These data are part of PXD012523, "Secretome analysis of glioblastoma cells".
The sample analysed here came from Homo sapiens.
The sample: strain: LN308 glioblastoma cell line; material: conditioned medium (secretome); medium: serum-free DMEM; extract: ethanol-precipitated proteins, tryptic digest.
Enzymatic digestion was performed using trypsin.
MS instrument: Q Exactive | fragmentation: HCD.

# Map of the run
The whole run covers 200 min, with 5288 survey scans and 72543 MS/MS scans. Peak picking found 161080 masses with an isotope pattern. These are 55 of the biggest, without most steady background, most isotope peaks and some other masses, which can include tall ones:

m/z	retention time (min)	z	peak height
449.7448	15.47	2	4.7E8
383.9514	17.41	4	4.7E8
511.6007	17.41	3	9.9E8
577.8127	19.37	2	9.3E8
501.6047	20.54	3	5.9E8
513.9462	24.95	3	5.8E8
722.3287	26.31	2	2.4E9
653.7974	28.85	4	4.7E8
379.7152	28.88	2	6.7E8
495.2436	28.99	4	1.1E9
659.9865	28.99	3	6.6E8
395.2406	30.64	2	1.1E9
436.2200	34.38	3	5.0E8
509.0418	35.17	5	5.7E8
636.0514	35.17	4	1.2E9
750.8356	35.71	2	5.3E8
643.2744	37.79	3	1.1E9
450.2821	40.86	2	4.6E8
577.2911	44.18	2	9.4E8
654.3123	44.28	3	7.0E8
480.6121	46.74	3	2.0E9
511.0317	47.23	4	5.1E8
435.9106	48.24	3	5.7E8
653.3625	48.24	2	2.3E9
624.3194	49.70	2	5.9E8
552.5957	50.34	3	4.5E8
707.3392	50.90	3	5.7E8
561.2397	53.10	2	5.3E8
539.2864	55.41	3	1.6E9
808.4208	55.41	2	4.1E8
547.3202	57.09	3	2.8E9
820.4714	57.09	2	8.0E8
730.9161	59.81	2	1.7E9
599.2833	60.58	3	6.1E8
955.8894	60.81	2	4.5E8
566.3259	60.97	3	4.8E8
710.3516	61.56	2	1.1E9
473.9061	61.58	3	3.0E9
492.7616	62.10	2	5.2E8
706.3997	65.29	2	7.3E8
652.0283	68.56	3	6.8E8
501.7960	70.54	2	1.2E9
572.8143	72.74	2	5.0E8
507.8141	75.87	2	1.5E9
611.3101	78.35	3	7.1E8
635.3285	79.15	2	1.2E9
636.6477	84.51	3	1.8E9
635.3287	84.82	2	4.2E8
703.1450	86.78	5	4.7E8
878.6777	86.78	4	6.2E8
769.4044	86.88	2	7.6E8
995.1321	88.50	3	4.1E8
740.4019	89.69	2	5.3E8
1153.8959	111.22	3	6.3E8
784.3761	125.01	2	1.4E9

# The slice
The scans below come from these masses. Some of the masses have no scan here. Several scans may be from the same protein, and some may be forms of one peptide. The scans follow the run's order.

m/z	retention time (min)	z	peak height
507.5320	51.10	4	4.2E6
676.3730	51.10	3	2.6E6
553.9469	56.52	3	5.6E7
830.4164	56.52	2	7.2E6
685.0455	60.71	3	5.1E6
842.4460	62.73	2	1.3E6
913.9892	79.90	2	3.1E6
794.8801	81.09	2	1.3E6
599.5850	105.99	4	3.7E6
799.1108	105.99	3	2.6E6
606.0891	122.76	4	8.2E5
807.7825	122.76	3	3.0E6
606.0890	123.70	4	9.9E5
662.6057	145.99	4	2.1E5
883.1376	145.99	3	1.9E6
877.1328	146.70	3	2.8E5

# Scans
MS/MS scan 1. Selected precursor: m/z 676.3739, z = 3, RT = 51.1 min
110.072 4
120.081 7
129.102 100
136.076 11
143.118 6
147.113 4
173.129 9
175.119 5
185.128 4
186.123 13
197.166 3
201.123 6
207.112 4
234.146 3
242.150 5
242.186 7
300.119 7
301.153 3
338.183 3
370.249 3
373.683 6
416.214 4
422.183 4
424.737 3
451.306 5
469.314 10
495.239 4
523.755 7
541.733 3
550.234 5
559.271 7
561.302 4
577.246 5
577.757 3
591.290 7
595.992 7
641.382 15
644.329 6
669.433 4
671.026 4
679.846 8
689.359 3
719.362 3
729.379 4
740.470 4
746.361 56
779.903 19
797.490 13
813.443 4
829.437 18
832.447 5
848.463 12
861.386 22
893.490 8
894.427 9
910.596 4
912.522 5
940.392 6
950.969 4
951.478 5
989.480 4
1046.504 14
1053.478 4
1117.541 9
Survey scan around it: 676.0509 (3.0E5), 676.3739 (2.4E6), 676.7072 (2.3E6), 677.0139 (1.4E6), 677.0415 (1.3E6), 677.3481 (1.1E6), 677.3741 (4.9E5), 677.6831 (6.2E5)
Rank 1: AGIKVTVAGLAGKDPVQC(cam)SR
Confidence: very high, 99%
What each peak is: 746.361: y6; 861.386: y7; 779.903: y15²⁺; 829.437: y16²⁺; 641.382: b14²⁺; 1046.504: y9; 797.490: b9; 186.123: int. GK; 469.314: b5; 173.129: int. VT-CO; 1117.541: y10; 893.490: y17²⁺; 679.846: y13²⁺; 559.271: y10²⁺; 242.186: int. IK; 523.755: y9²⁺; 595.992: y17³⁺; 644.329: y12²⁺; 373.683: y6²⁺; 201.123: int. VT; 175.119: y1; 550.234: y4; 242.150: b3; 451.306: b5-H2O; 495.239: y8²⁺; 185.128: int. LA; 989.480: y8; 669.433: b7; 422.183: y3; 729.379: y14²⁺; 740.470: b8; 370.249: b4; 301.153: int. GKD

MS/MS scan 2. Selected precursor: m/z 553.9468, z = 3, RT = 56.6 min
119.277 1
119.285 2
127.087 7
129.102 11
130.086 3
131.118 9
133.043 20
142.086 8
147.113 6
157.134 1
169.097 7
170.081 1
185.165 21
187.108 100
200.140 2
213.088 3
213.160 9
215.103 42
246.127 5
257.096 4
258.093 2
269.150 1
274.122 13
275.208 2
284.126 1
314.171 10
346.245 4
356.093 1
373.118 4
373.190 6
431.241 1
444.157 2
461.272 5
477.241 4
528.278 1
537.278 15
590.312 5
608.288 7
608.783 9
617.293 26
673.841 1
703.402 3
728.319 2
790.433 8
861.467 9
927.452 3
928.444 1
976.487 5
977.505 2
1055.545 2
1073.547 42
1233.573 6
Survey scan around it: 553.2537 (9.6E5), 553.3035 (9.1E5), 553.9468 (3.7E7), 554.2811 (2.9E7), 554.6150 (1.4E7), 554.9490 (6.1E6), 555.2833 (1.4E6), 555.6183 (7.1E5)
Rank 1: DVVIC(cam)PDASLEDAKK
Confidence: very high, 99%
What each peak is: 187.108: a2; 1073.547: y10; 215.103: b2; 617.293: y11²⁺; 185.165: int. VI-CO; 133.043: C(cam) immonium; 537.278: y10²⁺; 274.122: int. IC(cam); 129.102: y1-H2O; 314.171: b3; 213.160: int. VI; 861.467: y8; 608.783: y11-NH3²⁺; 790.433: y7; 608.288: y11-H2O²⁺; 373.190: int. VIC(cam); 147.113: y1; 1233.573: y11; 590.312: y5; 976.487: y9; 246.127: int. IC(cam)-CO; 461.272: y4; 346.245: y3; 373.118: int. C(cam)PD; 213.088: int. PD; 703.402: y6; 130.086: y1-NH3; 444.157: int. C(cam)PDA; 1055.545: y10-H2O; 200.140: int. AK; 258.093: int. C(cam)P; 275.208: y2; 284.126: int. PDA; 673.841: y12²⁺; 431.241: y8²⁺

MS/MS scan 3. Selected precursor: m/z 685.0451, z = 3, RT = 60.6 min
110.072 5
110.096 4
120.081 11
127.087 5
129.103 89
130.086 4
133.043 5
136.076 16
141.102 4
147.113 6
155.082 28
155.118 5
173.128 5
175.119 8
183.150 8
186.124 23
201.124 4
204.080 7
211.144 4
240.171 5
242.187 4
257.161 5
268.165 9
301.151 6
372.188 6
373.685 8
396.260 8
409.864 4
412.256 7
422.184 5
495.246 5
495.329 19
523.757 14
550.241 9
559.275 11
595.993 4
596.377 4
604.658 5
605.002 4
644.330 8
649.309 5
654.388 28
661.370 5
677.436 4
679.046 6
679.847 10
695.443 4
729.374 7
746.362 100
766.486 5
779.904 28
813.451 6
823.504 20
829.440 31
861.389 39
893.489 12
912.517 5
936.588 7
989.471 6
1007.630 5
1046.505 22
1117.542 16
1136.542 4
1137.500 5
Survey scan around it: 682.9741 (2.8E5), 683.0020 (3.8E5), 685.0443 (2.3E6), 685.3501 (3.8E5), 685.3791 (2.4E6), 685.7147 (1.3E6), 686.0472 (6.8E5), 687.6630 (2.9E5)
Compared with scan 1, this peptide measures about 26.01 Da heavier. Recurring here: scan 1's y10²⁺, y12²⁺, y13²⁺, y14²⁺, y15²⁺, y16²⁺, y17²⁺ and y17³⁺. Moved by the same mass: scan 1's b3 to 268.165, b4 to 396.260, b5 to 495.329, b7 to 695.443, b8 to 766.486.
Rank 1: (+26)-AGIKVTVAGLAGKDPVQC(cam)SR
Confidence: high, 85%
What each peak is: 746.362: y6; 861.389: y7; 829.440: y16²⁺; 654.388: b14²⁺; 155.082: b2; 779.904: y15²⁺; 186.124: int. GK; 1046.505: y9; 823.504: b9; 495.329: b5; 1117.542: y10; 523.757: y9²⁺; 893.489: y17²⁺; 559.275: y10²⁺; 679.847: y13²⁺; 550.241: y4; 268.165: b3; 644.330: y12²⁺; 396.260: b4; 175.119: y1; 373.685: y6²⁺; 936.588: b10; 729.374: y14²⁺; 412.256: b9²⁺; 679.046: parent-H2O³⁺; 301.151: int. GKD; 372.188: int. AGKD; 173.128: int. VT-CO; 495.246: y8²⁺; 133.043: C(cam) immonium; 257.161: int. AGK; 240.171: a3; 649.309: y5; 422.184: y3; 766.486: b8; 127.087: a2; 1007.630: b11; 242.187: int. IK; 201.124: int. VT; 695.443: b7; 596.377: b6; 595.993: y17³⁺; 677.436: b7-H2O

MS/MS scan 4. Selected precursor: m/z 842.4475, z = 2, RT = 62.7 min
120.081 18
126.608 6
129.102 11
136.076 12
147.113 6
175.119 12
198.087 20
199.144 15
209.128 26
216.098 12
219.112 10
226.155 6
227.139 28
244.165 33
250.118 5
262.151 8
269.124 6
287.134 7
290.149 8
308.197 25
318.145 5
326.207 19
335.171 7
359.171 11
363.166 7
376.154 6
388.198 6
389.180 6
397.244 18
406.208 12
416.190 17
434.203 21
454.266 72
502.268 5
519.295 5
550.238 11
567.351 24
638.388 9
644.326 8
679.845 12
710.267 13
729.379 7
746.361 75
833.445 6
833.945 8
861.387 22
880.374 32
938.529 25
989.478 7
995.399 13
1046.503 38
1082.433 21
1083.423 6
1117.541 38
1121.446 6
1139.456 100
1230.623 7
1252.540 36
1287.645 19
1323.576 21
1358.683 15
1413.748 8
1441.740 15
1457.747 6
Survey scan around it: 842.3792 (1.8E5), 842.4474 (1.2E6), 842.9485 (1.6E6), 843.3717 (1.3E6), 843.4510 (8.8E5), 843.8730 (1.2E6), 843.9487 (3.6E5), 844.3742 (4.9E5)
Against scan 3, this peptide measures about 369.23 Da lighter. Shared peaks include scan 3's y4, y6, y7, y9, y10, y12²⁺, y13²⁺ and y14²⁺. Moved by the same mass: that scan's b6 to 227.139 (b2 here), b7 to 326.207 (b3 here), b8 to 397.244 (b4 here), b9 to 454.266 (b5 here), b10 to 567.351 (b6 here).
Rank 1: (+26)-VTVAGLAGKDPVQC(cam)SR
Confidence: high, 85%
What each peak is: 746.361: y6; 454.266: b5; 1046.503: y9; 1117.541: y10; 227.139: b2; 209.128: b2-H2O; 308.197: b3-H2O; 938.529: b10; 567.351: b6; 861.387: y7; 326.207: b3; 1287.645: y12; 397.244: b4; 1358.683: y13; 199.144: a2; 679.845: y13²⁺; 175.119: y1; 550.238: y4; 638.388: b7; 644.326: y12²⁺; 833.945: parent-H2O²⁺ M+1; 262.151: y2; 989.478: y8; 729.379: y14²⁺; 1230.623: y11; 1457.747: y14; 833.445: parent-H2O²⁺

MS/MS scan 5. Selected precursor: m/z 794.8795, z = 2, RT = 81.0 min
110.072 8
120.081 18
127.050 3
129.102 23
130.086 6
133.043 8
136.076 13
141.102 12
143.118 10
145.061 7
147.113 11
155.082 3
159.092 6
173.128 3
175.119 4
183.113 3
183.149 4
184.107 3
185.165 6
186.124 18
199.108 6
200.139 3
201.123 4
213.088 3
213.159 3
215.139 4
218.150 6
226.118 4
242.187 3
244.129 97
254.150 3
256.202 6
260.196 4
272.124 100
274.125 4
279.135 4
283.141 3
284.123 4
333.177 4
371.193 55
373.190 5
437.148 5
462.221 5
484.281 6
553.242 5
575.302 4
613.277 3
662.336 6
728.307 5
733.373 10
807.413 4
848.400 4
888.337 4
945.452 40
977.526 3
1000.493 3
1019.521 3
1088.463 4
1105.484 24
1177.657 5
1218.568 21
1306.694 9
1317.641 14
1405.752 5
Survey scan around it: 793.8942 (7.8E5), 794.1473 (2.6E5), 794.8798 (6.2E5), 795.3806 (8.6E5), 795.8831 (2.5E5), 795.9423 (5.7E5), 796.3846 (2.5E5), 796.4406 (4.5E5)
Rank 1: (cam)-DVVIC(cam)PDASLEDAK
Confidence: moderate, 70%
What each peak is: 272.124: b2; 244.129: a2; 371.193: b3; 945.452: y9; 1105.484: y10; 129.102: y1-H2O; 1218.568: y11; 1317.641: y12; 147.113: y1; 733.373: y7; 133.043: C(cam) immonium; 145.061: a1; 218.150: y2; 662.336: y6; 130.086: y1-NH3; 484.281: b4; 185.165: int. VI-CO; 462.221: y4; 373.190: int. VIC(cam); 553.242: y10²⁺; 1088.463: y10-NH3; 201.123: y2-NH3; 575.302: y5; 848.400: y8; 333.177: y3; 284.123: int. PDA; 213.088: int. PD; 200.139: y2-H2O; 213.159: int. VI

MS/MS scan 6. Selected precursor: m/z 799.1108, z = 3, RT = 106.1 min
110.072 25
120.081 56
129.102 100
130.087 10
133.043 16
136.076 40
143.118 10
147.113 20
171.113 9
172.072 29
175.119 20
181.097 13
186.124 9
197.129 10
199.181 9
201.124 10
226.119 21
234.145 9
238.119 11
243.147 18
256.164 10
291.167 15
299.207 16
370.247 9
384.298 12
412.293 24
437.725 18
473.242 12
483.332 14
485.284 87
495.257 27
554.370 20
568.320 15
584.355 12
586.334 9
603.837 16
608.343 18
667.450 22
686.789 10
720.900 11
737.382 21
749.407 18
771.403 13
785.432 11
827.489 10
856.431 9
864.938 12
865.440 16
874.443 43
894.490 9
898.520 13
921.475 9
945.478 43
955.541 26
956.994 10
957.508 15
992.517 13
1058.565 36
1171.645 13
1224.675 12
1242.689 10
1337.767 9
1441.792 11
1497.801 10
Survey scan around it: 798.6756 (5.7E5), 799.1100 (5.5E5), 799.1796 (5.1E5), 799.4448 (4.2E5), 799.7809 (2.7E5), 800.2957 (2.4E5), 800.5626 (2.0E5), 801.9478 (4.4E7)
Rank 1: KGLIAAIC(cam)AGPTALLAHEIGFGSK
Confidence: very high, 99%
What each peak is: 129.102: y1-H2O; 120.081: F immonium; 945.478: y9; 874.443: y8; 1058.565: y10; 495.257: y5; 955.541: b10; 110.072: H immonium; 412.293: b4; 667.450: b7; 737.382: y7; 226.119: int. AGP; 147.113: y1; 554.370: b6; 437.725: y8²⁺; 749.407: y15²⁺; 608.343: y6; 133.043: C(cam) immonium; 865.440: y17²⁺ M+1; 603.837: b13-H2O²⁺; 299.207: b3; 568.320: b12-H2O²⁺; 291.167: y3; 483.332: b5; 898.520: b9; 1171.645: y11; 992.517: y20²⁺; 473.242: y9²⁺; 864.938: y17²⁺; 1224.675: b13; 384.298: a4; 720.900: y14²⁺; 827.489: b8; 1242.689: y12; 956.994: y19²⁺; 130.087: y1-NH3; 1497.801: y15; 143.118: int. GL-CO; 256.164: int. IAA; 186.124: b2; 586.334: y11²⁺; 856.431: y8-H2O; 171.113: int. GL; 234.145: y2; 1337.767: b14; 921.475: y18²⁺; 894.490: b18²⁺

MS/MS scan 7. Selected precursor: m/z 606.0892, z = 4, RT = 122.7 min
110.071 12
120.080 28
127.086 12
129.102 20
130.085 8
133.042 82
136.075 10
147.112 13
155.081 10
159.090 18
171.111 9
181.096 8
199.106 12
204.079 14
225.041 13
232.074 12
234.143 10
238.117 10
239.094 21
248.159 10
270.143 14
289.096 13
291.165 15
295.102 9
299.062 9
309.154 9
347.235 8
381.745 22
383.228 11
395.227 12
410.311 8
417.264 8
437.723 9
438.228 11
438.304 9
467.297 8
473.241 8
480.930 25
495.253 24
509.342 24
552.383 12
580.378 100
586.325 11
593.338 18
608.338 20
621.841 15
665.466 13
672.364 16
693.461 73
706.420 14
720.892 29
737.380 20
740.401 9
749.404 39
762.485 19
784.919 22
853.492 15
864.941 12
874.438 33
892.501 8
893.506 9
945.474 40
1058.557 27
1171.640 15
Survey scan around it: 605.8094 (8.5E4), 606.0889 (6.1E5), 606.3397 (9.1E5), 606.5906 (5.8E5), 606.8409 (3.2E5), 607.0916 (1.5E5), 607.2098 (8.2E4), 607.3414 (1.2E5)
Against scan 6, this peptide measures about 26.02 Da heavier. The peaks in common include that scan's y9, y9²⁺, y10, y11, y11²⁺, y14²⁺, y15²⁺ and y17²⁺. Moved by the same mass: that scan's b4 to 438.304, b5 to 509.342, b6 to 580.378, b7 to 693.461, b8 to 853.492.
Rank 1: (+26)-KGLIAAIC(cam)AGPTALLAHEIGFGSK
Confidence: moderate, 70%
What each peak is: 580.378: b6; 133.042: C(cam) immonium; 693.461: b7; 945.474: y9; 749.404: y15²⁺; 874.438: y8; 720.892: y14²⁺; 120.080: F immonium; 1058.557: y10; 480.930: y14³⁺; 495.253: y5; 509.342: b5; 784.919: y16²⁺; 129.102: y1-H2O; 737.380: y7; 608.338: y6; 672.364: y13²⁺; 291.165: y3; 621.841: y12²⁺; 853.492: b8; 1171.640: y11; 270.143: int. PTA; 204.079: int. C(cam)A-CO; 665.466: a7; 147.112: y1; 289.096: int. C(cam)AG; 199.106: int. PT; 232.074: int. C(cam)A; 110.071: H immonium; 864.941: y17²⁺; 127.086: int. GP-CO; 552.383: a6; 438.228: y4; 586.325: y11²⁺; 383.228: int. PTAL; 234.143: y2; 155.081: int. GP; 437.723: y8²⁺; 740.401: y15-H2O²⁺; 438.304: b4; 171.111: int. GL; 130.085: y1-NH3; 347.235: b7²⁺; 473.241: y9²⁺; 181.096: int. PT-H2O; 410.311: a4

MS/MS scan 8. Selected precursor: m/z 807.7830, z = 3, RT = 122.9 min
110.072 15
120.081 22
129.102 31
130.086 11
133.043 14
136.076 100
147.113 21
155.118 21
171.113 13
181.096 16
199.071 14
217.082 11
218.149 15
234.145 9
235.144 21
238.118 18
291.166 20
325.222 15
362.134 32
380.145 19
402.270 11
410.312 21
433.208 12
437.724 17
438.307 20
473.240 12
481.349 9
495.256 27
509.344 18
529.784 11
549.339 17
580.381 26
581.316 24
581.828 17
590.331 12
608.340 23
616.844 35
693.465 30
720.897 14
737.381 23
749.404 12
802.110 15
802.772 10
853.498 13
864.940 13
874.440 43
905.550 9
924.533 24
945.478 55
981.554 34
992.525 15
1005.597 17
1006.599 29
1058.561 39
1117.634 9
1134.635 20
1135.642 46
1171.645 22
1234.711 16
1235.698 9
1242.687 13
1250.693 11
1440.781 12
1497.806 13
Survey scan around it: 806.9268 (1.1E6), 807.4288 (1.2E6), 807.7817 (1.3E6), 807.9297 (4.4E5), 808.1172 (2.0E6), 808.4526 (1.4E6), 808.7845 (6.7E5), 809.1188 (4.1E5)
Relative to scan 6, the neutral mass is about 26.02 Da heavier. Shared peaks include scan 6's y10, y11, y12, y14²⁺, y15, y15²⁺, y17²⁺ and y20²⁺. Shifted by that mass: that scan's b3 to 325.222, b4 to 438.307, b5 to 509.344, b6 to 580.381, b7 to 693.465.
Rank 1: (+26)-KGLIAAIC(cam)AGPTALLAHEIGFGSK
Confidence: high, 90%
What each peak is: 945.478: y9; 874.440: y8; 1058.561: y10; 616.844: b13-H2O²⁺; 981.554: b10; 129.102: y1-H2O; 693.465: b7; 495.256: y5; 580.381: b6; 924.533: b9; 737.381: y7; 608.340: y6; 120.081: F immonium; 1171.645: y11; 147.113: y1; 155.118: b1; 410.312: a4; 291.166: y3; 438.307: b4; 509.344: b5; 437.724: y8²⁺; 325.222: b3; 110.072: H immonium; 802.110: parent-NH3³⁺; 992.525: y20²⁺; 720.897: y14²⁺; 133.043: C(cam) immonium; 1242.687: y12; 853.498: b8; 864.940: y17²⁺; 171.113: int. GL; 1497.806: y15; 749.404: y15²⁺; 1440.781: y14; 590.331: b12²⁺; 473.240: y9²⁺; 529.784: y10²⁺; 130.086: y1-NH3; 1250.693: b13; 481.349: a5; 234.145: y2

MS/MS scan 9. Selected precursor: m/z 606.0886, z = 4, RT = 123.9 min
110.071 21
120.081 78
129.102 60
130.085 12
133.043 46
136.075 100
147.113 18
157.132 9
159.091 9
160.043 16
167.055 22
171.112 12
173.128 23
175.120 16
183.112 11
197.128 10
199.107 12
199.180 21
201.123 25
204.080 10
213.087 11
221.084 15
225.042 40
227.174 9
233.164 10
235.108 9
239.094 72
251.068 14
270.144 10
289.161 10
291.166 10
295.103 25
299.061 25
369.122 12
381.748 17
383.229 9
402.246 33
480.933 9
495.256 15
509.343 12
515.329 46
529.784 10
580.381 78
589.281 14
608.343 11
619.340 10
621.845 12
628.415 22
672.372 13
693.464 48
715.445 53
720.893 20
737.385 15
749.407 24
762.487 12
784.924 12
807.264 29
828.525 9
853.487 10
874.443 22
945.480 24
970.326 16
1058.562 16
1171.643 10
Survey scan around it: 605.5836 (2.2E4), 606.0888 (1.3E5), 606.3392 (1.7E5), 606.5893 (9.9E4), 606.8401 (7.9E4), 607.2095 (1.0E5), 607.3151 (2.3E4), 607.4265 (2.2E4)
Rank 1: (+26)-KGLIAAIC(cam)AGPTALLAHEIGFGSK
Confidence: low, 45%
What each peak is: 120.081: F immonium; 580.381: b6; 129.102: y1-H2O; 693.464: b7; 133.043: C(cam) immonium; 749.407: y15²⁺; 945.480: y9; 874.443: y8; 110.071: H immonium; 720.893: y14²⁺; 147.113: y1; 1058.562: y10; 737.385: y7; 495.256: y5; 672.372: y13²⁺; 784.924: y16²⁺; 509.343: b5; 130.085: y1-NH3; 621.845: y12²⁺; 608.343: y6; 291.166: y3; 529.784: y10²⁺; 853.487: b8; 270.144: int. PTA; 1171.643: y11; 480.933: y14³⁺; 383.229: int. PTAL

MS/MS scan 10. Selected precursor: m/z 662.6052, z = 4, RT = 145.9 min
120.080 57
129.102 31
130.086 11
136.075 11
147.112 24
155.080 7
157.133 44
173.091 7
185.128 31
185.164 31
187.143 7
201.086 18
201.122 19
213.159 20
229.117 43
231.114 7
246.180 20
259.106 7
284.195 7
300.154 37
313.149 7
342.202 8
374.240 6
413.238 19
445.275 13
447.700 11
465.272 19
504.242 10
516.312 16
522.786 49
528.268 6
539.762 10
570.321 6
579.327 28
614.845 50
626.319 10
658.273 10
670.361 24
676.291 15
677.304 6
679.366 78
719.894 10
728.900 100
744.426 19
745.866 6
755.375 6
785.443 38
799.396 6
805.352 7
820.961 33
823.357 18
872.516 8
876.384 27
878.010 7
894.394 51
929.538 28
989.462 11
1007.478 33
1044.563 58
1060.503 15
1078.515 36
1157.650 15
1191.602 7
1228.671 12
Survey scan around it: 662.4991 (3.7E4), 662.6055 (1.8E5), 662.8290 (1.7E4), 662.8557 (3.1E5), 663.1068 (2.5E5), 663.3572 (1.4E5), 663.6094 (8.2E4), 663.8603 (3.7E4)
Rank 1: GPGTSFEFALAIVEALN(deam)GKEVAAQVK
Confidence: high, 95%
Other candidates: PGGTSFEFALAIVEALN(deam)GKEVAAQVK - very low, 5%
The peaks leave doubt about the order of one residue pair.
What each peak is (top candidate): 728.900: y14²⁺; 679.366: y13²⁺; 1044.563: y10; 120.080: F immonium; 894.394: b9; 614.845: y12²⁺; 522.786: y10²⁺; 157.133: int. AL-CO; 229.117: int. VE; 785.443: y15²⁺; 300.154: int. VEA; 1078.515: b11; 820.961: y16²⁺; 1007.478: b10; 185.164: int. IV-CO; 185.128: int. AL; 129.102: y1-H2O; 579.327: y11²⁺; 929.538: y9; 876.384: b9-H2O; 670.361: y13-H2O²⁺; 147.112: y1; 246.180: y2; 213.159: int. IV; 201.122: int. VE-CO; 744.426: y7; 465.272: y9²⁺; 413.238: int. AIVE; 201.086: int. EA; 823.357: b8; 516.312: y5; 676.291: b7; 1157.650: y11; 1060.503: b11-H2O; 445.275: y4; 130.086: y1-NH3; 989.462: b10-H2O; 658.273: b7-H2O; 719.894: y14-H2O²⁺; 872.516: y8; 342.202: int. IVE; 1191.602: b12; 313.149: b4; 805.352: b8-H2O; 155.080: b2; 284.195: int. AIV; 173.091: int. EA-CO; 374.240: y3; 570.321: y11-H2O²⁺

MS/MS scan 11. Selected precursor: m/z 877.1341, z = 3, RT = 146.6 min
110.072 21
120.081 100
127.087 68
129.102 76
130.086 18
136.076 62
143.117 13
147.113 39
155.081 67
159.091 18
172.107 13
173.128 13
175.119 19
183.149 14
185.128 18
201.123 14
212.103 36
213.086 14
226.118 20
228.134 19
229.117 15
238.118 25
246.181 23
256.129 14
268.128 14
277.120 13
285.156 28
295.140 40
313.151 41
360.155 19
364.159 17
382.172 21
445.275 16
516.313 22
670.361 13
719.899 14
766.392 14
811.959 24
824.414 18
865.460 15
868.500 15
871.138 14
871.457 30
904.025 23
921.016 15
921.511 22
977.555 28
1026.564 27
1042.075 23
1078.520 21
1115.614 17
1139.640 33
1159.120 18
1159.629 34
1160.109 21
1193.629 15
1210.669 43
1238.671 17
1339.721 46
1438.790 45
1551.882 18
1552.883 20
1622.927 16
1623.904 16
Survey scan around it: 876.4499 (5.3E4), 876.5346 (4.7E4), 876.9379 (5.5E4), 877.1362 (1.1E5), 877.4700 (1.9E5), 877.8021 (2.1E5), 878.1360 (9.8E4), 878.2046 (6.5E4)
Compared with scan 10, the neutral mass is about 18.01 Da lighter. Recurring here: that scan's b2, b4, b11, y1, y2, y4 and y5. Moved by the same mass, divided by the ion's charge: that scan's y10 to 1026.564, y11 to 1139.640, y13²⁺ to 670.361, y14²⁺ to 719.899, y16²⁺ to 811.959.
Rank 1: GPGTSFEFALAIVEALN(-nh3)GKEVAAQVK
Confidence: moderate, 70%
What each peak is: 120.081: F immonium; 129.102: y1-H2O; 127.087: a2; 155.081: b2; 1339.721: y13; 1438.790: y14; 1210.669: y12; 313.151: b4; 295.140: b4-H2O; 147.113: y1; 212.103: b3; 1159.629: y22²⁺ M+1; 1139.640: y11; 871.457: parent-NH3³⁺; 977.555: y19²⁺; 285.156: a4; 1026.564: y10; 238.118: int. PGT-H2O; 811.959: y16²⁺; 246.181: y2; 904.025: y18²⁺; 1042.075: y20²⁺; 516.313: y5; 1078.520: b11; 382.172: b5-H2O; 1552.883: y15 M+1; 228.134: int. QV; 130.086: y1-NH3; 1159.120: y22²⁺; 185.128: int. AL; 1551.882: y15; 1115.614: y21²⁺; 445.275: y4; 868.500: y17²⁺; 229.117: int. VE; 871.138: parent-H2O³⁺; 719.899: y14²⁺; 201.123: int. VE-CO; 268.128: int. LN(-nh3)G; 256.129: int. PGT; 277.120: int. FE; 670.361: y13²⁺

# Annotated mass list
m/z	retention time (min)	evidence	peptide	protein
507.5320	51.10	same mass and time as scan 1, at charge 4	AGIKVTVAGLAGKDPVQC(cam)SR	PARK7
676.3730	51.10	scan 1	AGIKVTVAGLAGKDPVQC(cam)SR	PARK7
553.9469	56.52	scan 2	DVVIC(cam)PDASLEDAKK	PARK7
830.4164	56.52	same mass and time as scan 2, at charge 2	DVVIC(cam)PDASLEDAKK	PARK7
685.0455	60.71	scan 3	(+26)-AGIKVTVAGLAGKDPVQC(cam)SR	PARK7
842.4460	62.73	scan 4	(+26)-VTVAGLAGKDPVQC(cam)SR	PARK7
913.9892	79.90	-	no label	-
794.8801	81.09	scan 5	(cam)-DVVIC(cam)PDASLEDAK (uncertain)	PARK7, if the peptide is right
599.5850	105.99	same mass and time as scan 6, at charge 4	KGLIAAIC(cam)AGPTALLAHEIGFGSK	PARK7
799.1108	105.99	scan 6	KGLIAAIC(cam)AGPTALLAHEIGFGSK	PARK7
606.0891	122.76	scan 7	(+26)-KGLIAAIC(cam)AGPTALLAHEIGFGSK (uncertain)	PARK7, if the peptide is right
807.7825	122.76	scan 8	(+26)-KGLIAAIC(cam)AGPTALLAHEIGFGSK	PARK7
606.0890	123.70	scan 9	(+26)-KGLIAAIC(cam)AGPTALLAHEIGFGSK (only a guess)	PARK7, if the peptide is right
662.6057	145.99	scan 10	GPGTSFEFALAIVEALN(deam)GKEVAAQVK	PARK7
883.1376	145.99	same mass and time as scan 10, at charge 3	GPGTSFEFALAIVEALN(deam)GKEVAAQVK	PARK7
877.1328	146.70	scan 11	GPGTSFEFALAIVEALN(-nh3)GKEVAAQVK (uncertain)	PARK7, if the peptide is right

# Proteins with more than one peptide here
- Scans 1, 2, 3, 4, 6, 8 and 10: 5 peptides of Parkinson disease protein 7 (PARK7, Q99497). These scans cover residues 29-63, 99-122 and 157-182 of its 189 residues. Scans 5, 7, 9 and 11 may belong here too.